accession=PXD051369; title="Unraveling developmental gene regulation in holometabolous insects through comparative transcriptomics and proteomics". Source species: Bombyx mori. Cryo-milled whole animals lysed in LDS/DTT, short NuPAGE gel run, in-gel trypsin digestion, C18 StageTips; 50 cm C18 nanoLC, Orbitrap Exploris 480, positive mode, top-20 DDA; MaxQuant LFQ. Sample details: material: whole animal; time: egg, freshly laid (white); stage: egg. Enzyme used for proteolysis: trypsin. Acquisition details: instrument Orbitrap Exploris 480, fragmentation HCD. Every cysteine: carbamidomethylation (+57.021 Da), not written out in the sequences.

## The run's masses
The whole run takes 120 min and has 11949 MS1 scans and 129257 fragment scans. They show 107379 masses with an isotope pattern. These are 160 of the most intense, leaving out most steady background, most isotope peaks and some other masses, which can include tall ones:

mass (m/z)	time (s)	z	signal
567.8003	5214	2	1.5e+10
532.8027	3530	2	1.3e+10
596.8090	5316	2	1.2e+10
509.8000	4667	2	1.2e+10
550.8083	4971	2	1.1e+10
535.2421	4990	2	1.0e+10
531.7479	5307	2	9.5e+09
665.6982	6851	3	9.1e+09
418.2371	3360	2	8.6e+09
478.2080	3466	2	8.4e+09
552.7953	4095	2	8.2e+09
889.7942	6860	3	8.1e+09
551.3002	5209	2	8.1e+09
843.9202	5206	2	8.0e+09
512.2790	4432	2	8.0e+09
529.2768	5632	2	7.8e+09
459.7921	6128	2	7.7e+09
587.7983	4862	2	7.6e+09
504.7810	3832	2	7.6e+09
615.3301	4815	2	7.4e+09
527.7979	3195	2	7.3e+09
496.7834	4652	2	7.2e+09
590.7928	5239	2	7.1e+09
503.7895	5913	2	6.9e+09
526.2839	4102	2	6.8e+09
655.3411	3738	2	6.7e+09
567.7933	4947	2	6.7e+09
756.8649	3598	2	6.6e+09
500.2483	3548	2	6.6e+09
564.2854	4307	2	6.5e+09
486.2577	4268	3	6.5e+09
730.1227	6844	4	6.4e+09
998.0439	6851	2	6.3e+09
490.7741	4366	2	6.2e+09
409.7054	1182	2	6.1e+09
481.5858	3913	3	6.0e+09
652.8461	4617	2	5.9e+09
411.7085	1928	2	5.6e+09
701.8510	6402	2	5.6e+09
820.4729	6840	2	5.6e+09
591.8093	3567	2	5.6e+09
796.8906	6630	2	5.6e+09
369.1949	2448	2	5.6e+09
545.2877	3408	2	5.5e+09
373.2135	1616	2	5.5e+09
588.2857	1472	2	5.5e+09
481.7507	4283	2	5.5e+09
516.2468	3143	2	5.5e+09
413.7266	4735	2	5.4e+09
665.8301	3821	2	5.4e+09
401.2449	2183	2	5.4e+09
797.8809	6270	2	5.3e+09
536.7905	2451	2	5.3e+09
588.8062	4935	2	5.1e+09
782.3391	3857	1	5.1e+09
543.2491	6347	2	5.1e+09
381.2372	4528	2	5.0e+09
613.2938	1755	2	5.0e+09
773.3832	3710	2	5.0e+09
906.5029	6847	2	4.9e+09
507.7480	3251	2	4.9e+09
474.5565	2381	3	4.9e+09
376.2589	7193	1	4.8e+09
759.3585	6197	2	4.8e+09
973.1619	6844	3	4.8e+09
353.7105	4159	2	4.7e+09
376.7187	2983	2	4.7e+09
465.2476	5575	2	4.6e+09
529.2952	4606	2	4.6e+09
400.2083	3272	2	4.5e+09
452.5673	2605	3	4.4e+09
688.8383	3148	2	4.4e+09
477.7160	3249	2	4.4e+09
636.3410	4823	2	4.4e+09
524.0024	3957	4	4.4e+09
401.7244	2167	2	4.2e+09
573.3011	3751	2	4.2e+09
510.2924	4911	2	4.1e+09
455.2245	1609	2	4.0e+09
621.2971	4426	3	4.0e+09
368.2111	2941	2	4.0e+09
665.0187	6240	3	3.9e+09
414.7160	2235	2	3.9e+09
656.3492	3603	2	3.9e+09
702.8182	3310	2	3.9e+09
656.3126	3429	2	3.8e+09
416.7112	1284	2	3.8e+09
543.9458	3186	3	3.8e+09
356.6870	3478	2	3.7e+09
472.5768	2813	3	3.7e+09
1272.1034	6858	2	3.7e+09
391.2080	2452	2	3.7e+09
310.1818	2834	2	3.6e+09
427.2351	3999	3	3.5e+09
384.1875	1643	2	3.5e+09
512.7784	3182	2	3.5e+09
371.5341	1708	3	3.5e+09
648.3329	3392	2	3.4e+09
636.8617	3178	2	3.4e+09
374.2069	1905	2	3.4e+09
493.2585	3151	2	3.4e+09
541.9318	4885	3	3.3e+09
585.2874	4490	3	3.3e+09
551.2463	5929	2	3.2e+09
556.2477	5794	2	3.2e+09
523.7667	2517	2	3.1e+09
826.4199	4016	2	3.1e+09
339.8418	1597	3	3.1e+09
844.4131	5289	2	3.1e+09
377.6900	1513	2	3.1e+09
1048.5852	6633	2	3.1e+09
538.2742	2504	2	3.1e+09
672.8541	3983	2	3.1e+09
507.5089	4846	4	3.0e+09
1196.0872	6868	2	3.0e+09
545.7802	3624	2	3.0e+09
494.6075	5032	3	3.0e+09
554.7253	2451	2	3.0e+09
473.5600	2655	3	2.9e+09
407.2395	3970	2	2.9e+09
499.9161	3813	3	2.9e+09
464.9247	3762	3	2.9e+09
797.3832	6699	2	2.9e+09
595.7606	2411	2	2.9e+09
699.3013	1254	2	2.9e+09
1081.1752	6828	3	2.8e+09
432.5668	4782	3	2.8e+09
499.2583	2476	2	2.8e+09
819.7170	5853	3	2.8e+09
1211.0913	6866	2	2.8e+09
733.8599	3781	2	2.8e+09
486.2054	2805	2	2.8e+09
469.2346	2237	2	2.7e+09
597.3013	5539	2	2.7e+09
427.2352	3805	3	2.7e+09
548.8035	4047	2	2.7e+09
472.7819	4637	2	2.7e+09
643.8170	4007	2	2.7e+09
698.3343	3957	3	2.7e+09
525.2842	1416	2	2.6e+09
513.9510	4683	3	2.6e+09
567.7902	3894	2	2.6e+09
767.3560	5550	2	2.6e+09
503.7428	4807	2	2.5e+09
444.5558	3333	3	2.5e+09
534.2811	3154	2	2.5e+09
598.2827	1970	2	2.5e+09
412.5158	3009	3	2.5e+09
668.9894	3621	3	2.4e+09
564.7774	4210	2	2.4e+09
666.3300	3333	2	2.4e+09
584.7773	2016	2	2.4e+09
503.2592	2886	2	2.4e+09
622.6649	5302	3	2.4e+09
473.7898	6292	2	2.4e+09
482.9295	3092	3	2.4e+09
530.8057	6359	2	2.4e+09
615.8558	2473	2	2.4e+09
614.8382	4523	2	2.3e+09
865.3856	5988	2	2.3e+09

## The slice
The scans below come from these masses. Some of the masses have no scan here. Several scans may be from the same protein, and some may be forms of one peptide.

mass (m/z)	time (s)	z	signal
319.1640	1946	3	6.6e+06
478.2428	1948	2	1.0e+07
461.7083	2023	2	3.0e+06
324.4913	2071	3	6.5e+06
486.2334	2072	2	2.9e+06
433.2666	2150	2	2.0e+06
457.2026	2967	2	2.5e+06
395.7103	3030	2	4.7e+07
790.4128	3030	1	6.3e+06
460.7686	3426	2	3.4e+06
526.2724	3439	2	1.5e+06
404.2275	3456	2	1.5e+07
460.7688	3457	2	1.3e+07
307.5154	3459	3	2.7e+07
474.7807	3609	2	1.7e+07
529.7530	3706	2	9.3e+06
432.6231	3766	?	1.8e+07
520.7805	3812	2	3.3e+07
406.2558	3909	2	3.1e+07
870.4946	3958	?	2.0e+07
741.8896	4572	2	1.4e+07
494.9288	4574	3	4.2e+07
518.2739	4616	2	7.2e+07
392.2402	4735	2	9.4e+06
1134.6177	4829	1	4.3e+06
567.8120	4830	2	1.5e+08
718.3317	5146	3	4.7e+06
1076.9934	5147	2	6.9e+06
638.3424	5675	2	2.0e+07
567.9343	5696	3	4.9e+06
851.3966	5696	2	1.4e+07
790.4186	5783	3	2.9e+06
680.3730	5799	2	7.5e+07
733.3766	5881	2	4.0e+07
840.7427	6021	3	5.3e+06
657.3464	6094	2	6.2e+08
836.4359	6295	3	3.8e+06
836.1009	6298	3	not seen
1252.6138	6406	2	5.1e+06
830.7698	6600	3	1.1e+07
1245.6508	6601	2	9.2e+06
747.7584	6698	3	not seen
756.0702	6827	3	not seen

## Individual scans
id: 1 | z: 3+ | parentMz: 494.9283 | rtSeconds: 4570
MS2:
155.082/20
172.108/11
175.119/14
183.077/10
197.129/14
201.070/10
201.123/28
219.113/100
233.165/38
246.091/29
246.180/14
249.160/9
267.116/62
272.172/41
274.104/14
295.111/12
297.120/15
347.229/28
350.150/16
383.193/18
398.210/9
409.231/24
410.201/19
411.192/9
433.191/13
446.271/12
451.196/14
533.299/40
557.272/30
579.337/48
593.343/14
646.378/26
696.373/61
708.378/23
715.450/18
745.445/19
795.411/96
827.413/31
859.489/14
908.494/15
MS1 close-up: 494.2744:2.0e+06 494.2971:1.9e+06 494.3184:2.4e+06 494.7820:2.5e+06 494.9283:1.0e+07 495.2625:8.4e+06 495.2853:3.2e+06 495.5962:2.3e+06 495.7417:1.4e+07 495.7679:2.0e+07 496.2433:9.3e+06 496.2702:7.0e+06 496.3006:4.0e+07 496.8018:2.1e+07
Possible peptides:
1) QADIFISEGLHPR (prob. 99%)
Peak identities: 175.12 y_1 +R; 272.17 y_2 +P; 409.23 y_3 +H; 579.34 y_5 +GL; 708.38 y_6 +E; 795.41 y_7 +S; 398.21 y_7^2; 908.49 y_8 +I; 183.08 b_2-NH3; 297.12 b_3-H2O; 410.20 b_4-H2O; 411.19 b_4-NH3; 557.27 b_5-H2O; 172.11 a_2; 274.10 int(SEG)

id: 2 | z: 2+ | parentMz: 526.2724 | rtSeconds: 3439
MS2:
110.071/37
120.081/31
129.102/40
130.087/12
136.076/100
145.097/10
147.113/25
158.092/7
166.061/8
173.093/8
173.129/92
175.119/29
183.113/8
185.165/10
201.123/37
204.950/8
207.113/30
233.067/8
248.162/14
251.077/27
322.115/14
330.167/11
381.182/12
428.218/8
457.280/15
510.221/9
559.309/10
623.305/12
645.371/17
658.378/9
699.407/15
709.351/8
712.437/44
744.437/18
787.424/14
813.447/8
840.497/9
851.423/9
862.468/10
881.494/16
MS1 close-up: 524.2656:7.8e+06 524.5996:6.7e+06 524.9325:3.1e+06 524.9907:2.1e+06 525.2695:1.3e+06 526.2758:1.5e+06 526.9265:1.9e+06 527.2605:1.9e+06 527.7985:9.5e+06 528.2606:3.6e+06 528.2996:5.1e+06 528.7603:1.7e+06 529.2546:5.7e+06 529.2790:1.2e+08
Possible peptides:
1) SLEVLESM(ox)K (prob. 99%)
Peak identities: 147.11 y_1 +K; 381.18 y_3 +SM(ox); 510.22 y_4 +E; 623.31 y_5 +L; 851.42 y_7 +EV; 201.12 b_2 +SL; 330.17 b_3 +E; 129.10 y_1-H2O; 130.09 y_1-NH3; 559.31 y_5-CH4SO; 658.38 y_6-CH4SO; 787.42 y_7-CH4SO; 183.11 b_2-H2O; 173.13 a_2

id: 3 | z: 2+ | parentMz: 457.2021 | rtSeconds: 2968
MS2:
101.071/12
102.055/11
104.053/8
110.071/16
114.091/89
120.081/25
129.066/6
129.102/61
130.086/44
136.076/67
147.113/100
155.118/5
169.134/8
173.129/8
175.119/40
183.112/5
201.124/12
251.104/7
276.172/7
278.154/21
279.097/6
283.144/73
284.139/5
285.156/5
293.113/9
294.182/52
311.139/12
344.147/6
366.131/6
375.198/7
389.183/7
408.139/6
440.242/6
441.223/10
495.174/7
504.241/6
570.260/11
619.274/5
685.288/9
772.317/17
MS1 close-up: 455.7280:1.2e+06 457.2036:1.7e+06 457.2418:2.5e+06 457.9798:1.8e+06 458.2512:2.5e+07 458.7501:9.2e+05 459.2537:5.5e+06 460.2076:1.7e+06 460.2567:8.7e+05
Possible peptides:
1) (ac)-VSDYEMK (prob. 90%)
Peak identities: 147.11 y_1 +K; 278.15 y_2 +M; 570.26 y_4 +YE; 685.29 y_5 +D; 772.32 y_6 +S; 344.15 b_3 +(ac)-VSD; 129.10 y_1-H2O; 130.09 y_1-NH3; 389.18 y_3-H2O; 114.09 a_1; 201.12 a_2; 251.10 int(DY-CO); 279.10 int(DY); 293.11 int(YE); 366.13 int(SDY); 408.14 int(DYE); 495.17 int(SDYE); 102.06 Imm-E; 104.05 Imm-M; 136.08 Imm-Y

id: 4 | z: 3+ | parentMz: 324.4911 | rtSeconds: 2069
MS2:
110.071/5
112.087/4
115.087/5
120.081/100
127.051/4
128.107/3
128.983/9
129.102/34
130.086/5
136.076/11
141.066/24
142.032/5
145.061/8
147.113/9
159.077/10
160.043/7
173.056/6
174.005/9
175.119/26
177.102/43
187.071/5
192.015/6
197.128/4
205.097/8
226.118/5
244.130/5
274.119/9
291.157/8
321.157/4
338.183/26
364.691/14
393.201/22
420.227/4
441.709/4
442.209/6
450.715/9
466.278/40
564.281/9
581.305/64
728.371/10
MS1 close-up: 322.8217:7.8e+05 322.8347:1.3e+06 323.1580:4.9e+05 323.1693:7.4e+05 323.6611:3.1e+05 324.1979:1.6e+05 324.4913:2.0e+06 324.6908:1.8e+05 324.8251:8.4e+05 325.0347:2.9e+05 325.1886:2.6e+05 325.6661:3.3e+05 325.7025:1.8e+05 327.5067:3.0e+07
Possible peptides:
1) ADGFDKYR (prob. 99%)
Peak identities: 175.12 y_1 +R; 338.18 y_2 +Y; 466.28 y_3 +K; 581.31 y_4 +D; 291.16 y_4^2; 728.37 y_5 +F; 364.69 y_5^2; 393.20 y_6^2 +G; 450.72 y_7^2 +D; 187.07 b_2 +AD; 321.16 y_2-NH3; 564.28 y_4-NH3; 441.71 y_7-H2O^2; 159.08 a_2; 145.06 int(DG-CO); 173.06 int(DG); 177.10 int(GF-CO); 205.10 int(GF); 244.13 int(DK); 112.09 Imm-R-NH3; 120.08 Imm-F; 136.08 Imm-Y

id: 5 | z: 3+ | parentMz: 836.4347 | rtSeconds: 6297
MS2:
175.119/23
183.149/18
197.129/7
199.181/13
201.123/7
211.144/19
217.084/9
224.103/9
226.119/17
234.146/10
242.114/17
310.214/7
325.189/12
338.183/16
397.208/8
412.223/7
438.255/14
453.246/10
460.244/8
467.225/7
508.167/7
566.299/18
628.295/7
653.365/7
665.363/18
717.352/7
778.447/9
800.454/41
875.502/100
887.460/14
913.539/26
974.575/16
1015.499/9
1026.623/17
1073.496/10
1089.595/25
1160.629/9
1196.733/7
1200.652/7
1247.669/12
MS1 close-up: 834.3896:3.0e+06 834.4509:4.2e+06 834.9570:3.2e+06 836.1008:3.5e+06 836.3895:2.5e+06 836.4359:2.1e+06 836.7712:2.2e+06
Possible peptides:
1) ATSLSPQVQLSM(ox)SADVPLVVEYR isolated at M+1 (prob. 95%)
2) ATSLSP(ox)QVQLSMSADVPLVVEYR isolated at M+1 (prob. 5%)
Peak identities under the best match: 175.12 y_1 +R; 338.18 y_2 +Y; 467.23 y_3 +E; 566.30 y_4 +V; 665.36 y_5 +V; 778.45 y_6 +L; 875.50 y_7 +P; 438.26 y_7^2; 974.58 y_8 +V; 1089.60 y_9 +D; 1160.63 y_10 +A; 1247.67 y_11 +S; 460.24 b_5; 242.11 b_3-H2O; 183.15 int(PL-CO); 197.13 int(VP); 201.12 int(SL); 211.14 int(PL); 226.12 int(PQ); 310.21 int(VPL); 325.19 int(PQV); 412.22 int(SPQV); 453.25 int(PQVQ); 653.37 int(PQVQLS)

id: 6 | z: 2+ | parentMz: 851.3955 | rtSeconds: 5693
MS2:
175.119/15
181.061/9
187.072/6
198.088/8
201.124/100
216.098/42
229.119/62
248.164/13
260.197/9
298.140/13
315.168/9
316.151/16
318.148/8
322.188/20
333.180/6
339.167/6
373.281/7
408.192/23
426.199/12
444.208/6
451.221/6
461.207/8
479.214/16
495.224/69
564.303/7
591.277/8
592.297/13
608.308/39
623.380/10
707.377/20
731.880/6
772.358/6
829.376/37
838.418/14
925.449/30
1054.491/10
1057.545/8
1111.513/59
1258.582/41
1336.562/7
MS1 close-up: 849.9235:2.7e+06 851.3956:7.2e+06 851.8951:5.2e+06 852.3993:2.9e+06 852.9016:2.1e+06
Possible peptides:
1) DLSQFGESMVISCTK (prob. 99%)
Peak identities: 248.16 y_2 +TK; 408.19 y_3 +C; 495.22 y_4 +S; 608.31 y_5 +I; 707.38 y_6 +V; 838.42 y_7 +M; 925.45 y_8 +S; 1054.49 y_9 +E; 1111.51 y_10 +G; 1258.58 y_11 +F; 229.12 b_2 +DL; 316.15 b_3 +S; 444.21 b_4 +Q; 591.28 b_5 +F; 298.14 b_3-H2O; 426.20 b_4-H2O; 201.12 a_2; 187.07 int(GE); 198.09 int(SQ-H2O); 216.10 int(SQ); 318.15 int(SMV)

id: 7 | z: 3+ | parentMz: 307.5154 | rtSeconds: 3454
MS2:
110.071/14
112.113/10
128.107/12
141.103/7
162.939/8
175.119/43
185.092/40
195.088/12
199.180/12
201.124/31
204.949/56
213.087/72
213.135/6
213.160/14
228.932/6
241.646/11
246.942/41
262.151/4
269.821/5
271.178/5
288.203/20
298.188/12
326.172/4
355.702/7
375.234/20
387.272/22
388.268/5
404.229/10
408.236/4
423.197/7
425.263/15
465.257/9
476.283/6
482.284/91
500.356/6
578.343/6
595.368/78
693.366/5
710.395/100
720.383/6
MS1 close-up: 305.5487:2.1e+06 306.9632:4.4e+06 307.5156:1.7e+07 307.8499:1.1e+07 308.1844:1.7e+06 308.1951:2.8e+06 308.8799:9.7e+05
Possible peptides:
1) IPDIGHIR (prob. 99%)
Peak identities: 175.12 y_1 +R; 288.20 y_2 +I; 425.26 y_3 +H; 213.14 y_3^2; 482.28 y_4 +G; 241.65 y_4^2; 595.37 y_5 +I; 298.19 y_5^2; 710.40 y_6 +D; 355.70 y_6^2; 404.23 y_7^2 +P; 269.82 y_7^3; 326.17 b_3 +IPD; 271.18 y_2-NH3; 408.24 y_3-NH3; 465.26 y_4-NH3; 578.34 y_5-NH3; 693.37 y_6-NH3; 185.09 int(PD-CO); 195.09 int(GH); 213.09 int(PD); 423.20 int(DIGH); 110.07 Imm-H

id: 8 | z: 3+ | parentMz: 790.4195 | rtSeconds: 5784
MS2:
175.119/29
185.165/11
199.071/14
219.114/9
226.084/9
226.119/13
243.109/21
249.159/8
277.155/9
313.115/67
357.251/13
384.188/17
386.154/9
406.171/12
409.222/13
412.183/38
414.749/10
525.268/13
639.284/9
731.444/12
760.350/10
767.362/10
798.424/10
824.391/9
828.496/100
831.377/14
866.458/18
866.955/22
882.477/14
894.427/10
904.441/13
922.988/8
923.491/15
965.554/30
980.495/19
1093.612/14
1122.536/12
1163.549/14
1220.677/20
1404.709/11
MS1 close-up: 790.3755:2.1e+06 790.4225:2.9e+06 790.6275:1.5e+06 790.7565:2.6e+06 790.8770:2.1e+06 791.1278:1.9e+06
Possible peptides:
1) (+26)-DGNVLLHEMQIQHPTASLIAR (prob. 90%)
Peak identities: 175.12 y_1 +R; 731.44 y_7; 828.50 y_8 +P; 414.75 y_8^2; 965.55 y_9 +H; 1093.61 y_10 +Q; 866.46 y_15^2; 922.99 y_16^2 +L; 199.07 b_2 +(+26)-DG; 313.12 b_3 +N; 412.18 b_4 +V; 525.27 b_5 +L; 1163.55 b_10; 1404.71 b_12 +IQ; 384.19 a_4; 866.96 y_15^2+i; 923.49 y_16^2+i

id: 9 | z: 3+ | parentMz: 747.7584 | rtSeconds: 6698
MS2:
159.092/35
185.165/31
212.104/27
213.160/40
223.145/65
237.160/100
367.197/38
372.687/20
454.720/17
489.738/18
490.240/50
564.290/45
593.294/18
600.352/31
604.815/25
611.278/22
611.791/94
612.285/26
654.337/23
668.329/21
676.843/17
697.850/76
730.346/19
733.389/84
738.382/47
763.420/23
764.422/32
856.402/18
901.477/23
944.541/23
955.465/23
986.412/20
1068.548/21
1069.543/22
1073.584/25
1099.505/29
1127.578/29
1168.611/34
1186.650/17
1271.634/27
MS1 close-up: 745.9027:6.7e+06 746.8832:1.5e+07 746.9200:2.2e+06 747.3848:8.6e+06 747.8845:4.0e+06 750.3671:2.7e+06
Possible peptides: no confident match

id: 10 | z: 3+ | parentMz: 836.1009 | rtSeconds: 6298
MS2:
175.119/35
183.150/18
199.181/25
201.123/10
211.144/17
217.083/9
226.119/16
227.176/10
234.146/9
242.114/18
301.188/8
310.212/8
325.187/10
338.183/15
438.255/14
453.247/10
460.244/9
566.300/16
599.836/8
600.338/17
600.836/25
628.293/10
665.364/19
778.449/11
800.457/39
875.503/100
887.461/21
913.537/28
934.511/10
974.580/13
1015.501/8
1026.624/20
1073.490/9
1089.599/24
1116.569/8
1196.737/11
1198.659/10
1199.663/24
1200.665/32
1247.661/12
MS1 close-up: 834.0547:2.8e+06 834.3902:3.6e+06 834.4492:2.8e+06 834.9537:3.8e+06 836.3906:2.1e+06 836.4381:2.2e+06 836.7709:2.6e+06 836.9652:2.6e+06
Possible peptides:
1) ATSLSPQVQLSM(ox)SADVPLVVEYR (prob. 90%)
Peak identities: 175.12 y_1 +R; 338.18 y_2 +Y; 566.30 y_4 +VE; 665.36 y_5 +V; 778.45 y_6 +L; 875.50 y_7 +P; 438.26 y_7^2; 974.58 y_8 +V; 1089.60 y_9 +D; 1247.66 y_11 +SA; 460.24 b_5; 242.11 b_3-H2O; 183.15 int(PL-CO); 201.12 int(SL); 211.14 int(PL); 226.12 int(PQ); 310.21 int(VPL); 325.19 int(PQV); 453.25 int(PQVQ)

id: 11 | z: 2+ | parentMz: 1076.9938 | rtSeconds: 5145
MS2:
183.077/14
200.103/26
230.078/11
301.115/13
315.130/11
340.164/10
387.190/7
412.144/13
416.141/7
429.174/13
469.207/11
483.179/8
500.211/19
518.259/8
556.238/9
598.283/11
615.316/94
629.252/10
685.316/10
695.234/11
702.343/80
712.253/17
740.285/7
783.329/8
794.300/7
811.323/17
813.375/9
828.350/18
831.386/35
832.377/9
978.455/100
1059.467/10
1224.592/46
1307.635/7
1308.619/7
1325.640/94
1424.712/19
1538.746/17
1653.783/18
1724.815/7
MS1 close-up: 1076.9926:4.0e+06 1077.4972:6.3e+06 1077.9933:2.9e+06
Possible peptides:
1) AQDNADNVTFVFESPNQEK (prob. 99%)
Peak identities: 518.26 y_4; 615.32 y_5 +P; 702.34 y_6 +S; 831.39 y_7 +E; 978.46 y_8 +F; 1224.59 y_10 +FV; 1325.64 y_11 +T; 1424.71 y_12 +V; 1538.75 y_13 +N; 1653.78 y_14 +D; 1724.82 y_15 +A; 200.10 b_2 +AQ; 315.13 b_3 +D; 429.17 b_4 +N; 500.21 b_5 +A; 828.35 b_8 +DNV; 387.19 y_3-NH3; 598.28 y_5-NH3; 685.32 y_6-NH3; 813.38 y_7-H2O; 1307.64 y_11-H2O; 1308.62 y_11-NH3; 183.08 b_2-NH3; 412.14 b_4-NH3; 483.18 b_5-NH3; 712.25 b_7-NH3; 811.32 b_8-NH3; 230.08 int(DN); 301.12 int(DNA); 340.16 int(PNQ); 416.14 int(DNAD); 469.21 int(PNQE)

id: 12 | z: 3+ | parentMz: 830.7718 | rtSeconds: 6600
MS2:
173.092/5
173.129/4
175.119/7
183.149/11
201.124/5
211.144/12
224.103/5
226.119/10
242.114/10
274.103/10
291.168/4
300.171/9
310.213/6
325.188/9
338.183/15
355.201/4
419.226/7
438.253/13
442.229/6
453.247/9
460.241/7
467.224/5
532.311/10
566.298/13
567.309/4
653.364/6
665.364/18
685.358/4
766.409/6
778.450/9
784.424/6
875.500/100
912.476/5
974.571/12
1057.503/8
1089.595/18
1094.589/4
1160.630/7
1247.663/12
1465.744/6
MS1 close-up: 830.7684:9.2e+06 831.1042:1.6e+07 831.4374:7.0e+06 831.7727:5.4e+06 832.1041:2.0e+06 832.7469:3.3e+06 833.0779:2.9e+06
Compared with scan 10, the neutral mass is about 15.99 Da lighter. The peaks in common include scan 10's y_4, y_5, y_6, y_7, y_7^2, y_8, y_9 and y_11.
Possible peptides:
1) ATSLSPQVQLSMSADVPLVVEYR (prob. 99%)
Peak identities: 175.12 y_1 +R; 338.18 y_2 +Y; 467.22 y_3 +E; 566.30 y_4 +V; 665.36 y_5 +V; 778.45 y_6 +L; 875.50 y_7 +P; 438.25 y_7^2; 974.57 y_8 +V; 1089.60 y_9 +D; 1160.63 y_10 +A; 1247.66 y_11 +S; 1465.74 y_13 +SM; 173.09 b_2 +AT; 460.24 b_5 +SLS; 685.36 b_7 +PQ; 784.42 b_8 +V; 912.48 b_9 +Q; 242.11 b_3-H2O; 355.20 b_4-H2O; 442.23 b_5-H2O; 766.41 b_8-H2O; 1094.59 b_11-H2O; 173.13 int(SL-CO); 183.15 int(PL-CO); 201.12 int(SL); 211.14 int(PL); 226.12 int(PQ); 274.10 int(SAD); 310.21 int(VPL); 325.19 int(PQV); 453.25 int(PQVQ); 653.36 int(PQVQLS)

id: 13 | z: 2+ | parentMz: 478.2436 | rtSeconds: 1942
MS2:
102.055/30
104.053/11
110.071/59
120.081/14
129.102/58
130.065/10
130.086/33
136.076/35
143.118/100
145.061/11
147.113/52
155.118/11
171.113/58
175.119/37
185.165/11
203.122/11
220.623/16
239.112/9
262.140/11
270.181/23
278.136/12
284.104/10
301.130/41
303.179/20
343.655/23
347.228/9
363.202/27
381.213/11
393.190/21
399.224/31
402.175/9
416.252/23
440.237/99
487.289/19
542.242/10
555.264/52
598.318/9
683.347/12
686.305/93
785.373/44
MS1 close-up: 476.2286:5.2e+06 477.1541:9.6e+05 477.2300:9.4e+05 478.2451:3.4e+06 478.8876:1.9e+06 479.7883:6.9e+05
Possible peptides:
1) GLVMDHGAR (prob. 99%)
Peak identities: 175.12 y_1 +R; 303.18 y_3 +GA; 440.24 y_4 +H; 220.62 y_4^2; 555.26 y_5 +D; 278.14 y_5^2; 686.31 y_6 +M; 343.66 y_6^2; 785.37 y_7 +V; 393.19 y_7^2; 171.11 b_2 +GL; 270.18 b_3 +V; 143.12 a_2; 104.05 Imm-M; 110.07 Imm-H

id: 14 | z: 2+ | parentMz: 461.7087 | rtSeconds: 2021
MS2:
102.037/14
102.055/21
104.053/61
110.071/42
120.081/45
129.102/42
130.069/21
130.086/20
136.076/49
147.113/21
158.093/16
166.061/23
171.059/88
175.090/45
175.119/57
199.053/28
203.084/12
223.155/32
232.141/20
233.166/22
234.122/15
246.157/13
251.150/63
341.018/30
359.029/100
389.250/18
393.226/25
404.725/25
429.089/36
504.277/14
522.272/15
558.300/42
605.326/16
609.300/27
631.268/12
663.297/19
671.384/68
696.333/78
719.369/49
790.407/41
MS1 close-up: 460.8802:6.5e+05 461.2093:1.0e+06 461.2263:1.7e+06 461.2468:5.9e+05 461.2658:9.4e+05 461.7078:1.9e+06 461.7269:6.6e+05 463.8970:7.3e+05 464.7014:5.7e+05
Possible peptides: not identified

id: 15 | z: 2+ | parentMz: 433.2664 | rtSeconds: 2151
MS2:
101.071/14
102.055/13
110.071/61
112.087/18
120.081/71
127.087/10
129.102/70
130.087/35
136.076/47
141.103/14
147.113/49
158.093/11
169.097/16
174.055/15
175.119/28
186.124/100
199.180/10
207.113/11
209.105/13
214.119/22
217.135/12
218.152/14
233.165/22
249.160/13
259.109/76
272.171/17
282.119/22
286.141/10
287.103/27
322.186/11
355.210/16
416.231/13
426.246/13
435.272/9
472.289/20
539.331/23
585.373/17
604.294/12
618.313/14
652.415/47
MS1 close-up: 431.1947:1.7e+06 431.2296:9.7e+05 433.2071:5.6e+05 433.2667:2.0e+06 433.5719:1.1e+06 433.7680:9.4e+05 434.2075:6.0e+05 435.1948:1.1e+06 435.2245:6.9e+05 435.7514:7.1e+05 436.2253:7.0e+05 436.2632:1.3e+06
Possible peptides:
1) NVLLAHAK (prob. 50%)
2) NVLIAHAK (prob. 50%)
Peak identities under the best match: 147.11 y_1 +K; 218.15 y_2 +A; 355.21 y_3 +H; 426.25 y_4 +A; 539.33 y_5 +L; 652.42 y_6 +L; 214.12 b_2 +NV; 129.10 y_1-H2O; 130.09 y_1-NH3; 186.12 a_2; 322.19 int(LAH); 435.27 int(LLAH); 110.07 Imm-H

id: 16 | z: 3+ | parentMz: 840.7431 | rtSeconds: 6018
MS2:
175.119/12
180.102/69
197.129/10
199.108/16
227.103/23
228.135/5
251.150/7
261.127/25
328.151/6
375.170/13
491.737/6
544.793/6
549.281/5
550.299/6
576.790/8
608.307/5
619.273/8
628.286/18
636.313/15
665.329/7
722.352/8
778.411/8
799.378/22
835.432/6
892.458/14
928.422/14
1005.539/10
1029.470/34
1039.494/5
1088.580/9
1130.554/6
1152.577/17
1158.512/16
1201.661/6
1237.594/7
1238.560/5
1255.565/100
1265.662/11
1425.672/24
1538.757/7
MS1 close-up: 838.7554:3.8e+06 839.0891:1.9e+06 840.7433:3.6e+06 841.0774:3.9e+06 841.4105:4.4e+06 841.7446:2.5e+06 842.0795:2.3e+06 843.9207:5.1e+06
Possible peptides:
1) LM(ox)NLDLEHLGIPETEYSCTIR (prob. 99%)
Peak identities: 175.12 y_1 +R; 549.28 y_4 +CTI; 636.31 y_5 +S; 799.38 y_6 +Y; 928.42 y_7 +E; 1029.47 y_8 +T; 1158.51 y_9 +E; 1255.57 y_10 +P; 628.29 y_10^2; 1425.67 y_12 +GI; 1538.76 y_13 +L; 1130.55 y_19^2; 261.13 b_2 +LM(ox); 375.17 b_3 +N; 491.74 b_8^2; 1152.58 b_10 +LG; 576.79 b_10^2; 1265.66 b_11 +I; 197.13 b_2-CH4SO; 1088.58 b_10-CH4SO; 1201.66 b_11-CH4SO; 199.11 int(PE-CO); 227.10 int(PE); 228.14 int(NL); 251.15 int(HL); 328.15 int(PET)

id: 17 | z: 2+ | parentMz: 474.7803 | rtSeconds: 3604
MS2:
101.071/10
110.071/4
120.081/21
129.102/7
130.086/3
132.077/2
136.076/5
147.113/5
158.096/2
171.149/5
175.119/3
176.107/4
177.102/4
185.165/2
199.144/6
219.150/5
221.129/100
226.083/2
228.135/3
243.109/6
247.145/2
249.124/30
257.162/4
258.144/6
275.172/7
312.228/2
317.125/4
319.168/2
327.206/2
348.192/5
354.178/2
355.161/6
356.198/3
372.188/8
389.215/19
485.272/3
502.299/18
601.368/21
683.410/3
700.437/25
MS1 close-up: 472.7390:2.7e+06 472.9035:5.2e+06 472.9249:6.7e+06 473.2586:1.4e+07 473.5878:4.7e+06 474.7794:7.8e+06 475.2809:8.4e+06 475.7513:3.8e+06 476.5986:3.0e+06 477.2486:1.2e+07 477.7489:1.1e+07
Possible peptides:
1) TFVVINQK (prob. 99%)
Peak identities: 147.11 y_1 +K; 275.17 y_2 +Q; 389.22 y_3 +N; 502.30 y_4 +I; 601.37 y_5 +V; 700.44 y_6 +V; 249.12 b_2 +TF; 348.19 b_3 +V; 129.10 y_1-H2O; 130.09 y_1-NH3; 257.16 y_2-H2O; 258.14 y_2-NH3; 372.19 y_3-NH3; 485.27 y_4-NH3; 683.41 y_6-NH3; 221.13 a_2; 171.15 int(VV-CO); 199.14 int(VV); 219.15 int(FV-CO); 228.14 int(IN); 243.11 int(NQ); 247.15 int(FV); 312.23 int(VVI); 327.21 int(VIN); 101.07 Imm-Q; 120.08 Imm-F

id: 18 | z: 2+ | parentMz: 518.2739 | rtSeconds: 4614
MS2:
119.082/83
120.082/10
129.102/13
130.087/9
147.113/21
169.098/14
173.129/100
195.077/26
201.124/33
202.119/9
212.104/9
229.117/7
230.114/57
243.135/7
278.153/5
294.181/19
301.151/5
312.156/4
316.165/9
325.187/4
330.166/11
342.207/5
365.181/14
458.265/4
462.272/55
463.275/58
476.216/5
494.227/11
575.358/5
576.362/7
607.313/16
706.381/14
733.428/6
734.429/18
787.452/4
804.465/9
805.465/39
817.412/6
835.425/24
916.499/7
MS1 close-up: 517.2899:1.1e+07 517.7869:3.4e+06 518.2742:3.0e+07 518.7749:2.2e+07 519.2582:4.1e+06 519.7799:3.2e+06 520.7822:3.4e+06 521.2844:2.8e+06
Relative to scan 2, this peptide measures about 16.00 Da lighter. Shared peaks include that scan's b_2, b_3 and y_1. Moved by the same mass: scan 2's y_4 to 494.23, y_5 to 607.31, y_7 to 835.43.
Possible peptides:
1) SLEVLESMK (prob. 99%)
Peak identities: 147.11 y_1 +K; 278.15 y_2 +M; 494.23 y_4 +ES; 607.31 y_5 +L; 706.38 y_6 +V; 835.43 y_7 +E; 201.12 b_2 +SL; 330.17 b_3 +E; 129.10 y_1-H2O; 130.09 y_1-NH3; 476.22 y_4-H2O; 817.41 y_7-H2O; 312.16 b_3-H2O; 173.13 a_2

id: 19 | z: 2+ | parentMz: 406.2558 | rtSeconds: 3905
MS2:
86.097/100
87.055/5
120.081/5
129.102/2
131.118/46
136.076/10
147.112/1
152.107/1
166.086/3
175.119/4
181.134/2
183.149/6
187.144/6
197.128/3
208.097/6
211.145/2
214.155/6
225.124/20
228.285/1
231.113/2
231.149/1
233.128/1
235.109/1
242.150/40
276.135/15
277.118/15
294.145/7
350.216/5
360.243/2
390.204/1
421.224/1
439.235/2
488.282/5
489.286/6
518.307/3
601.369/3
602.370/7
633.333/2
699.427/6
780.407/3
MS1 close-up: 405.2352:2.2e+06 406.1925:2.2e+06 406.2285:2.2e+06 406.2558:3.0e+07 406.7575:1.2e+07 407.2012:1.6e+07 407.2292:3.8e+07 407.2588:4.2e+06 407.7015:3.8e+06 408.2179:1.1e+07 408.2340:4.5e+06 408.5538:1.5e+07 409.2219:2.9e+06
Possible peptides:
1) IPIEIAR (prob. 85%)
Peak identities: 175.12 y_1 +R; 488.28 y_4 +EIA; 601.37 y_5 +I; 211.15 b_2 +IP; 183.15 a_2; 86.10 Imm-L/I

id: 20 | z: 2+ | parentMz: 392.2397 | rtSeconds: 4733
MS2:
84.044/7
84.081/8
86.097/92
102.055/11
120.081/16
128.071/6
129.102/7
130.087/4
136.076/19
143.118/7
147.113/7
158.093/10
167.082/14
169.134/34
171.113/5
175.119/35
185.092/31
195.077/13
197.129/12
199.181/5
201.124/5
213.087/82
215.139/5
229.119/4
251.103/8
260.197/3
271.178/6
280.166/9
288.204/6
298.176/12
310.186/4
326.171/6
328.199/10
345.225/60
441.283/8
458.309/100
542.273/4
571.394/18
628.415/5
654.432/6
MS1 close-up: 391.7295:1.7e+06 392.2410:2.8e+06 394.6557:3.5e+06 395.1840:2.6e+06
Possible peptides:
1) (+26)-EGIIGLR (prob. 85%)
Peak identities: 175.12 y_1 +R; 288.20 y_2 +L; 345.23 y_3 +G; 458.31 y_4 +I; 571.39 y_5 +I; 628.42 y_6 +G; 213.09 b_2 +(+26)-EG; 326.17 b_3 +I; 158.09 y_1-NH3; 271.18 y_2-NH3; 328.20 y_3-NH3; 441.28 y_4-NH3; 195.08 b_2-H2O; 128.07 a_1; 185.09 a_2; 298.18 a_3; 143.12 int(GI-CO); 171.11 int(GI); 84.04 Imm-E-H2O; 86.10 Imm-L/I; 102.06 Imm-E

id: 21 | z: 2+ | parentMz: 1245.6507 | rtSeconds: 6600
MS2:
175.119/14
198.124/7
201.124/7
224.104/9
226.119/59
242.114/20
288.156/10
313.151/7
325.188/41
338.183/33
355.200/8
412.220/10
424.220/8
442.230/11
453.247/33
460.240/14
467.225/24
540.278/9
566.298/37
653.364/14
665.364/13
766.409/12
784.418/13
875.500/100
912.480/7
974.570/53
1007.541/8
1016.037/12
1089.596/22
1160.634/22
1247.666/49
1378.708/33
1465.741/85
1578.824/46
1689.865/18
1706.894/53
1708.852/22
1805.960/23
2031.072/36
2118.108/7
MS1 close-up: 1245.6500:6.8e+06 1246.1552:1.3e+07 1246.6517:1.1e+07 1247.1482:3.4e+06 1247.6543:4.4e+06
Same neutral mass as scan 12, in a different charge state and at about the same time. Recurring here: that scan's y_4, y_5, y_7, y_8, y_9, y_10, y_11 and y_13.
Possible peptides:
1) ATSLSPQVQLSMSADVPLVVEYR (prob. 99%)
Peak identities: 175.12 y_1 +R; 338.18 y_2 +Y; 467.23 y_3 +E; 566.30 y_4 +V; 665.36 y_5 +V; 875.50 y_7 +PL; 974.57 y_8 +V; 1089.60 y_9 +D; 1160.63 y_10 +A; 1247.67 y_11 +S; 1378.71 y_12 +M; 1465.74 y_13 +S; 1578.82 y_14 +L; 1706.89 y_15 +Q; 1805.96 y_16 +V; 2031.07 y_18 +PQ; 1016.04 y_18^2; 2118.11 y_19 +S; 460.24 b_5; 784.42 b_8 +PQV; 912.48 b_9 +Q; 1689.87 y_15-NH3; 242.11 b_3-H2O; 355.20 b_4-H2O; 442.23 b_5-H2O; 766.41 b_8-H2O; 198.12 int(PQ-CO); 201.12 int(SL); 226.12 int(PQ); 288.16 int(SLS); 313.15 int(SPQ); 325.19 int(PQV); 412.22 int(SPQV); 453.25 int(PQVQ); 653.36 int(PQVQLS)

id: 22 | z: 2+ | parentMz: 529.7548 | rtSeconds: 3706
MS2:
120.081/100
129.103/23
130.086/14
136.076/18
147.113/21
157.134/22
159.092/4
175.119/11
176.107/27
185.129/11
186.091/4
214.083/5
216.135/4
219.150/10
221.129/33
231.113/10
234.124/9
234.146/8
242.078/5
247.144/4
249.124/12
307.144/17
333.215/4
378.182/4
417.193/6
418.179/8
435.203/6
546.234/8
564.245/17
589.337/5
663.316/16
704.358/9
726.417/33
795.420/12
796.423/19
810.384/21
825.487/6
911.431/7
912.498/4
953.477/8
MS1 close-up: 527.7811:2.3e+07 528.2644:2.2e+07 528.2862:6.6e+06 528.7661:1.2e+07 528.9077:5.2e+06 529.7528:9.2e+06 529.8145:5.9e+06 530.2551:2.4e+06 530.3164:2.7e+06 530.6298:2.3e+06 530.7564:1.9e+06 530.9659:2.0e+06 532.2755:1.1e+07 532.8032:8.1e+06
Possible peptides:
1) FTFVEQCK (prob. 99%)
Peak identities: 147.11 y_1 +K; 307.14 y_2 +C; 435.20 y_3 +Q; 564.25 y_4 +E; 663.32 y_5 +V; 810.38 y_6 +F; 911.43 y_7 +T; 249.12 b_2 +FT; 129.10 y_1-H2O; 130.09 y_1-NH3; 417.19 y_3-H2O; 418.18 y_3-NH3; 546.23 y_4-H2O; 231.11 b_2-H2O; 378.18 b_3-H2O; 221.13 a_2; 219.15 int(FV-CO); 247.14 int(FV); 120.08 Imm-F

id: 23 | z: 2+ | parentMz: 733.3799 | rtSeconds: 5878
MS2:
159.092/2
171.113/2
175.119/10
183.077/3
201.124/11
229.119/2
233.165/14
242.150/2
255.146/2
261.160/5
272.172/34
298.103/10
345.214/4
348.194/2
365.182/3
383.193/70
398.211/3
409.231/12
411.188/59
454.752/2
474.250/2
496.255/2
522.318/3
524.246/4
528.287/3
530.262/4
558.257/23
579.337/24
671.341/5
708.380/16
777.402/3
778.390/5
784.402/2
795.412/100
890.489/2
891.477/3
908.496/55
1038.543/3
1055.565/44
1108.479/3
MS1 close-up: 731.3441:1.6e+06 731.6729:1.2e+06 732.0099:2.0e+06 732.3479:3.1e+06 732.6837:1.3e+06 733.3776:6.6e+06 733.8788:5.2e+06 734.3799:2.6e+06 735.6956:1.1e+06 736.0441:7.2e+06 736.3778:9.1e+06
Against scan 1, this peptide measures about 17.02 Da lighter. Recurring here: that scan's y_1, y_2, y_3, y_5, y_6, y_7, y_7^2 and y_8.
Possible peptides:
1) (pyro)-QADIFISEGLHPR (prob. 90%)
Peak identities: 175.12 y_1 +R; 272.17 y_2 +P; 409.23 y_3 +H; 522.32 y_4 +L; 579.34 y_5 +G; 708.38 y_6 +E; 795.41 y_7 +S; 398.21 y_7^2; 908.50 y_8 +I; 454.75 y_8^2; 1055.57 y_9 +F; 528.29 y_9^2; 183.08 b_2 +(pyro)-QA; 298.10 b_3 +D; 411.19 b_4 +I; 558.26 b_5 +F; 671.34 b_6 +I; 255.15 y_2-NH3; 777.40 y_7-H2O; 778.39 y_7-NH3; 890.49 y_8-H2O; 891.48 y_8-NH3; 1038.54 y_9-NH3; 383.19 a_4; 530.26 a_5; 171.11 int(GL); 201.12 int(IS); 229.12 int(DI); 233.17 int(IF-CO); 261.16 int(IF); 348.19 int(FIS)

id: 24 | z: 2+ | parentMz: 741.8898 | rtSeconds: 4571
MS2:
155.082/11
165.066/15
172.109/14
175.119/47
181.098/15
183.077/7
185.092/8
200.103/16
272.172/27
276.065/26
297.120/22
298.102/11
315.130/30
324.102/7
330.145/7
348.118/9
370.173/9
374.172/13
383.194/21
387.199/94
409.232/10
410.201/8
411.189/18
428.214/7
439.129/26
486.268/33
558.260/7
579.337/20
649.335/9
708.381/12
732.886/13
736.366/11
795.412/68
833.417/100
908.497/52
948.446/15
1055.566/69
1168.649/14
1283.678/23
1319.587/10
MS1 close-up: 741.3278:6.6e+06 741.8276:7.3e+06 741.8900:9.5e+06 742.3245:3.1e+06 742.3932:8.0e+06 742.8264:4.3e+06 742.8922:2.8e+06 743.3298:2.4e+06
The same neutral mass as scan 1, at another charge and at about the same time. Recurring here: that scan's y_1, y_2, y_3, y_5, y_6, y_7 and y_8.
Possible peptides:
1) QADIFISEGLHPR (prob. 99%)
Peak identities: 175.12 y_1 +R; 272.17 y_2 +P; 409.23 y_3 +H; 579.34 y_5 +GL; 708.38 y_6 +E; 795.41 y_7 +S; 908.50 y_8 +I; 1055.57 y_9 +F; 1168.65 y_10 +I; 1283.68 y_11 +D; 200.10 b_2 +QA; 315.13 b_3 +D; 428.21 b_4 +I; 183.08 b_2-NH3; 297.12 b_3-H2O; 298.10 b_3-NH3; 410.20 b_4-H2O; 411.19 b_4-NH3; 558.26 b_5-NH3; 172.11 a_2; 732.89 parent-H2O^2

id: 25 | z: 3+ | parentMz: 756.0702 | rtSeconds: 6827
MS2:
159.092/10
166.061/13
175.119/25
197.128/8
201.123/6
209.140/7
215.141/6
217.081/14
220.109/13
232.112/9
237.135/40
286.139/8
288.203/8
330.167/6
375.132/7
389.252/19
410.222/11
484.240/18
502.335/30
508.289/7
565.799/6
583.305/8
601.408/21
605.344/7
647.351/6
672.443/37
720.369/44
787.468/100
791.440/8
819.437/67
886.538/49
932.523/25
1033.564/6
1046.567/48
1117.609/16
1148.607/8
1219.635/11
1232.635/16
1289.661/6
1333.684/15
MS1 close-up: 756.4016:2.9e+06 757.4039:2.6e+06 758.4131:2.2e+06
Possible peptides:
1) VHPSLADVLTDACVDAVLTIR isolated at M+1 (prob. 99%)
Peak identities: 175.12 y_1 +R; 288.20 y_2 +I; 389.25 y_3 +T; 502.34 y_4 +L; 601.41 y_5 +V; 672.44 y_6 +A; 787.47 y_7 +D; 886.54 y_8 +V; 1046.57 y_9 +C; 1117.61 y_10 +A; 1232.64 y_11 +D; 1333.68 y_12 +T; 237.14 b_2 +VH; 605.34 b_6; 720.37 b_7 +D; 819.44 b_8 +V; 410.22 b_8^2; 932.52 b_9 +L; 1033.56 b_10 +T; 1148.61 b_11 +D; 1219.64 b_12 +A; 508.29 b_10-H2O^2; 565.80 b_11-H2O^2; 209.14 a_2; 791.44 a_8; 197.13 int(LT-H2O); 201.12 int(SL); 215.14 int(LT); 217.08 int(TD); 286.14 int(ADV); 330.17 int(LTD); 375.13 int(CVD); 484.24 int(PSLAD)

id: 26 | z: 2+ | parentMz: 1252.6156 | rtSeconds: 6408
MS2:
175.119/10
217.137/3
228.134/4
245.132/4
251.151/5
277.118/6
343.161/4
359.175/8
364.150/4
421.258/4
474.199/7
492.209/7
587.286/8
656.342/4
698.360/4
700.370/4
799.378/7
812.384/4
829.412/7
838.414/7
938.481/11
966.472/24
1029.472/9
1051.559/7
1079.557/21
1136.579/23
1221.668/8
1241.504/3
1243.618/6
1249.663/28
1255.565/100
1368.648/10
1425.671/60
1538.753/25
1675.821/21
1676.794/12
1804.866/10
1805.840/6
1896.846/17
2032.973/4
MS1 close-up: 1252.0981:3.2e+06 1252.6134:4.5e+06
Against scan 16, the neutral mass is about 15.99 Da lighter. Recurring here: that scan's y_1, y_6, y_8, y_10, y_12 and y_13. Shifted by that mass: scan 16's b_2 to 245.13, b_3 to 359.18, b_10 to 1136.58, b_11 to 1249.66.
Possible peptides:
1) LMNLDLEHLGIPETEYSCTIR (prob. 99%)
Peak identities: 175.12 y_1 +R; 799.38 y_6; 1029.47 y_8 +TE; 1255.57 y_10 +PE; 1368.65 y_11 +I; 1425.67 y_12 +G; 1538.75 y_13 +L; 1675.82 y_14 +H; 838.41 y_14^2; 1804.87 y_15 +E; 2032.97 y_17 +DL; 245.13 b_2 +LM; 359.18 b_3 +N; 587.29 b_5 +LD; 700.37 b_6 +L; 829.41 b_7 +E; 966.47 b_8 +H; 1079.56 b_9 +L; 1136.58 b_10 +G; 1249.66 b_11 +I; 812.38 b_7-NH3; 217.14 a_2; 938.48 a_8; 1051.56 a_9; 1221.67 a_11; 1243.62 parent-H2O^2; 228.13 int(NL); 251.15 int(HL); 343.16 int(NLD); 421.26 int(HLGI); 474.20 int(MNLD)

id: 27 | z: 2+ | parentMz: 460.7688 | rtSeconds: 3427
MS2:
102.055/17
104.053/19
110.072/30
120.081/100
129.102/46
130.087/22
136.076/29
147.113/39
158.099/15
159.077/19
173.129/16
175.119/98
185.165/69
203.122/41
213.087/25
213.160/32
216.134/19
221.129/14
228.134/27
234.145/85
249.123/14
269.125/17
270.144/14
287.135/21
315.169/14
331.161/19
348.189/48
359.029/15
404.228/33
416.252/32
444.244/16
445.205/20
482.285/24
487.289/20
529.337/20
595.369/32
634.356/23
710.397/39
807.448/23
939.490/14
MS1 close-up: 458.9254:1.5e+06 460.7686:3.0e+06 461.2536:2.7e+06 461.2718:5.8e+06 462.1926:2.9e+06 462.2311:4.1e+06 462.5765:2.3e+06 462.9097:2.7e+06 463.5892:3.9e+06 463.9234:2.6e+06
Same neutral mass as scan 7, in a different charge state and at about the same time. Shared peaks include that scan's y_1, y_4, y_5, y_6 and y_7^2.
Possible peptides:
1) IPDIGHIR (prob. 99%)
Peak identities: 175.12 y_1 +R; 482.29 y_4 +GHI; 595.37 y_5 +I; 710.40 y_6 +D; 807.45 y_7 +P; 404.23 y_7^2; 110.07 Imm-H

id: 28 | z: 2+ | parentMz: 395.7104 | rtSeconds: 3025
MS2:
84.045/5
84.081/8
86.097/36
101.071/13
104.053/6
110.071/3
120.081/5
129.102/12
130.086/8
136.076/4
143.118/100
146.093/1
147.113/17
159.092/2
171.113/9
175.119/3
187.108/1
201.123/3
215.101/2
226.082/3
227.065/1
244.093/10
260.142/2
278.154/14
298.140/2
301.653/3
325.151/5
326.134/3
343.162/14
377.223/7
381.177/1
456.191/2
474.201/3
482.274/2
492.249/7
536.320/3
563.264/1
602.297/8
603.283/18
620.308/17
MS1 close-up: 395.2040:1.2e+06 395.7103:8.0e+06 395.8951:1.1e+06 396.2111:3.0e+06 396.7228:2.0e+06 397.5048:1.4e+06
Possible peptides:
1) GIQDVMK (prob. 99%)
Peak identities: 147.11 y_1 +K; 278.15 y_2 +M; 377.22 y_3 +V; 492.25 y_4 +D; 620.31 y_5 +Q; 171.11 b_2 +GI; 129.10 y_1-H2O; 130.09 y_1-NH3; 260.14 y_2-H2O; 602.30 y_5-H2O; 603.28 y_5-NH3; 301.65 y_5-H2O^2; 143.12 a_2; 187.11 int(DV-CO); 215.10 int(DV); 244.09 int(QD); 343.16 int(QDV); 474.20 int(QDVM); 84.05 Imm-Q-NH3; 84.08 Imm-K-NH3; 86.10 Imm-L/I; 101.07 Imm-Q; 104.05 Imm-M

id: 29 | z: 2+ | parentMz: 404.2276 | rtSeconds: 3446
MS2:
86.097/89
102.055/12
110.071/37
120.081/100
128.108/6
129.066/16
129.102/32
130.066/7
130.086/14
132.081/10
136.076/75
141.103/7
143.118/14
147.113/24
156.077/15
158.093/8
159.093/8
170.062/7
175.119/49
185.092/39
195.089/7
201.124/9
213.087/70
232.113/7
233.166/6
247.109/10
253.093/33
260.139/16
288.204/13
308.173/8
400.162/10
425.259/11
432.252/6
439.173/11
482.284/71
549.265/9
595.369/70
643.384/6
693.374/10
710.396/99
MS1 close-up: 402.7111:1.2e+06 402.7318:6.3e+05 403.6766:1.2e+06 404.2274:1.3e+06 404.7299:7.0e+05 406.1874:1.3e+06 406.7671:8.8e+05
Against scan 27, this peptide measures about 113.08 Da lighter. The peaks in common include that scan's y_1, y_4, y_5 and y_6.
Possible peptides:
1) PDIGHIR (prob. 99%)
Peak identities: 175.12 y_1 +R; 288.20 y_2 +I; 425.26 y_3 +H; 482.28 y_4 +G; 595.37 y_5 +I; 710.40 y_6 +D; 213.09 b_2 +PD; 158.09 y_1-NH3; 693.37 y_6-NH3; 185.09 a_2; 195.09 int(GH); 308.17 int(IGH); 86.10 Imm-L/I; 110.07 Imm-H

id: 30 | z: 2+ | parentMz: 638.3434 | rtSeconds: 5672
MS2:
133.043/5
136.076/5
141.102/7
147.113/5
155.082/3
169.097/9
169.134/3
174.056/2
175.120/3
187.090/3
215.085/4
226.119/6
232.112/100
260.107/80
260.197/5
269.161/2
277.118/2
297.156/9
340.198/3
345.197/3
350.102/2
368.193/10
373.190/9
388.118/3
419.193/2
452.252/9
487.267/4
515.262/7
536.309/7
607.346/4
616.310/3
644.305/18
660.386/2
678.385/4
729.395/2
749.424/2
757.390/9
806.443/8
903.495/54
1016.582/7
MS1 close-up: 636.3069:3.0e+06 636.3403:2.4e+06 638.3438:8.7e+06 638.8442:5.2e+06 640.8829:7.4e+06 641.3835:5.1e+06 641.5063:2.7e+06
Possible peptides:
1) CVIPGAAAFEIK (prob. 99%)
Peak identities: 147.11 y_1 +K; 260.20 y_2 +I; 536.31 y_4 +FE; 607.35 y_5 +A; 678.39 y_6 +A; 749.42 y_7 +A; 806.44 y_8 +G; 903.50 y_9 +P; 452.25 y_9^2; 1016.58 y_10 +I; 260.11 b_2 +CV; 373.19 b_3 +I; 133.04 a_1; 232.11 a_2; 345.20 a_3; 155.08 int(PG); 226.12 int(PGA); 277.12 int(FE); 297.16 int(PGAA); 368.19 int(PGAAA); 419.19 int(AAFE); 515.26 int(PGAAAF)

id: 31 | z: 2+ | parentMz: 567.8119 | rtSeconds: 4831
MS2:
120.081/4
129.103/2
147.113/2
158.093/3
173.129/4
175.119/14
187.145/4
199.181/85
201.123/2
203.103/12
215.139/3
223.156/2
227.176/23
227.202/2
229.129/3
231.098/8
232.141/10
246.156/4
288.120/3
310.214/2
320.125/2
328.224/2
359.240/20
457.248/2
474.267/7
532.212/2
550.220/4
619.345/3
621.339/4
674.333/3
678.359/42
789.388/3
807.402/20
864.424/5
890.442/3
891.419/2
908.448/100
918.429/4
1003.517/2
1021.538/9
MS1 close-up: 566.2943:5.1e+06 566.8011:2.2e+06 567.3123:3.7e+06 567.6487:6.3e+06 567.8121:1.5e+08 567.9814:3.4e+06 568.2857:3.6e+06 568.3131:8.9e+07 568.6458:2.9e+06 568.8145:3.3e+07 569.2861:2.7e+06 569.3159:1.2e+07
Possible peptides:
1) IITEGFDIAR (prob. 99%)
Peak identities: 175.12 y_1 +R; 246.16 y_2 +A; 359.24 y_3 +I; 474.27 y_4 +D; 621.34 y_5 +F; 678.36 y_6 +G; 807.40 y_7 +E; 908.45 y_8 +T; 1021.54 y_9 +I; 227.18 b_2 +II; 328.22 b_3 +T; 158.09 y_1-NH3; 229.13 y_2-NH3; 789.39 y_7-H2O; 890.44 y_8-H2O; 891.42 y_8-NH3; 1003.52 y_9-H2O; 310.21 b_3-H2O; 199.18 a_2; 187.15 int(IT-CO); 203.10 int(TE-CO); 215.14 int(IT); 231.10 int(TE); 288.12 int(TEG); 320.13 int(GFD); 120.08 Imm-F

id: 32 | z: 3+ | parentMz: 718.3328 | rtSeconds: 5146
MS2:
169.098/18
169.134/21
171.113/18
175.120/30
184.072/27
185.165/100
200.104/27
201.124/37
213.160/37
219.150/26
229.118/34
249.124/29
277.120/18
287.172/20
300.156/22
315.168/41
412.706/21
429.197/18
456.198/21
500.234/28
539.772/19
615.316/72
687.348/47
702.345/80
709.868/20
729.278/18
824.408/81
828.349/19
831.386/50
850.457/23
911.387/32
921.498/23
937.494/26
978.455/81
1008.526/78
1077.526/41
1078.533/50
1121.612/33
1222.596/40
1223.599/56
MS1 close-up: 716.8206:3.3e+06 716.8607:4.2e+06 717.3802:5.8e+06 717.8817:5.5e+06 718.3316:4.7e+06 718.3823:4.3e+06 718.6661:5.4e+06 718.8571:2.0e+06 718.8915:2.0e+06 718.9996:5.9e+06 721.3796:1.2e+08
The same neutral mass as scan 11, in a different charge state and at about the same time. The peaks in common include that scan's b_2, b_8, y_5, y_6, y_7 and y_8.
Possible peptides:
1) AQDNADNVTFVFESPNQEK (prob. 90%)
Peak identities: 615.32 y_5; 702.35 y_6 +S; 831.39 y_7 +E; 978.46 y_8 +F; 1077.53 y_9 +V; 200.10 b_2 +AQ; 729.28 b_7; 828.35 b_8 +V; 911.39 b_9-H2O; 315.17 int(NVT); 1078.53 y_9+i

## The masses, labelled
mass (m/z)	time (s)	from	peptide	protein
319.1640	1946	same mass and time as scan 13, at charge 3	GLVMDHGAR	Chaperonin subunit 6a zeta (Q2F6C3)
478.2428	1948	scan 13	GLVMDHGAR	Chaperonin subunit 6a zeta (Q2F6C3)
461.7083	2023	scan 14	unknown	-
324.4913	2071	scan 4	ADGFDKYR	PCNA
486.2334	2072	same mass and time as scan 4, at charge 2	ADGFDKYR	PCNA
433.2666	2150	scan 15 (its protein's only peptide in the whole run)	NVLLAHAK (I or L uncertain)	beta-glucosidase (A0A8R2C7J1) (rests on one peptide)
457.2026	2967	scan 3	(ac)-VSDYEMK	PCNA
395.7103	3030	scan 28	GIQDVMK	Chaperonin subunit 6a zeta (Q2F6C3)
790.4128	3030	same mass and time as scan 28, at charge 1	GIQDVMK	Chaperonin subunit 6a zeta (Q2F6C3)
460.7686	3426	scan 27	IPDIGHIR	PCNA
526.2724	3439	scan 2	SLEVLESM(ox)K	Chaperonin subunit 6a zeta (Q2F6C3)
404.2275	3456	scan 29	PDIGHIR	PCNA
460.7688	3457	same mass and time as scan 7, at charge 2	IPDIGHIR	PCNA
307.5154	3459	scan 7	IPDIGHIR	PCNA
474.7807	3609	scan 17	TFVVINQK	Chaperonin subunit 6a zeta (Q2F6C3)
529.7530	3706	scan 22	FTFVEQCK	Chaperonin subunit 6a zeta (Q2F6C3)
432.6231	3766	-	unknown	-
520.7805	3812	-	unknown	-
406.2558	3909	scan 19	IPIEIAR	Chaperonin subunit 6a zeta (Q2F6C3)
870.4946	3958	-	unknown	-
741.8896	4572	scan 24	QADIFISEGLHPR	Chaperonin subunit 6a zeta (Q2F6C3)
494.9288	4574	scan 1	QADIFISEGLHPR	Chaperonin subunit 6a zeta (Q2F6C3)
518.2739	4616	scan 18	SLEVLESMK	Chaperonin subunit 6a zeta (Q2F6C3)
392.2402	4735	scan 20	(+26)-EGIIGLR	Chaperonin subunit 6a zeta (Q2F6C3)
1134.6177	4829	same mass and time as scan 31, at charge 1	IITEGFDIAR	Chaperonin subunit 6a zeta (Q2F6C3)
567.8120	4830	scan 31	IITEGFDIAR	Chaperonin subunit 6a zeta (Q2F6C3)
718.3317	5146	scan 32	AQDNADNVTFVFESPNQEK	PCNA
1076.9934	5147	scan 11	AQDNADNVTFVFESPNQEK	PCNA
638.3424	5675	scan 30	CVIPGAAAFEIK	Chaperonin subunit 6a zeta (Q2F6C3)
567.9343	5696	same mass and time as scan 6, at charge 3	DLSQFGESMVISCTK	PCNA
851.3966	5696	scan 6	DLSQFGESMVISCTK	PCNA
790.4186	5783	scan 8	(+26)-DGNVLLHEMQIQHPTASLIAR	Chaperonin subunit 6a zeta (Q2F6C3)
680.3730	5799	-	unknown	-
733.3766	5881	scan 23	(pyro)-QADIFISEGLHPR	Chaperonin subunit 6a zeta (Q2F6C3)
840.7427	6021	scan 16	LM(ox)NLDLEHLGIPETEYSCTIR	PCNA
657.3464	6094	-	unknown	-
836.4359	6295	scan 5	ATSLSPQVQLSM(ox)SADVPLVVEYR isolated at M+1 (site uncertain)	PCNA
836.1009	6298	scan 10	ATSLSPQVQLSM(ox)SADVPLVVEYR	PCNA
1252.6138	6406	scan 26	LMNLDLEHLGIPETEYSCTIR	PCNA
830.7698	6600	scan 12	ATSLSPQVQLSMSADVPLVVEYR	PCNA
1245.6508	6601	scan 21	ATSLSPQVQLSMSADVPLVVEYR	PCNA
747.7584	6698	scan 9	unknown	-
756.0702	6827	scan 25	VHPSLADVLTDACVDAVLTIR isolated at M+1	Chaperonin subunit 6a zeta (Q2F6C3)

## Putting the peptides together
- Scans 1, 2, 8, 13, 17, 18, 19, 20, 22, 23, 24, 25, 28, 30 and 31: 12 peptides of Chaperonin subunit 6a zeta (692796, Q2F6C3). These scans cover residues 29-35, 59-79, 105-127, 130-145, 160-180, 209-217, 288-295, 308-314, 360-367 and 406-417 of its 531 residues.
- Scans 3, 4, 5, 6, 7, 10, 11, 12, 16, 21, 26, 27, 29 and 32: 8 peptides of Proliferating cell nuclear antigen (PCNA, O01377). These scans cover residues 54-61, 92-138, 150-164 and 218-248 of its 260 residues.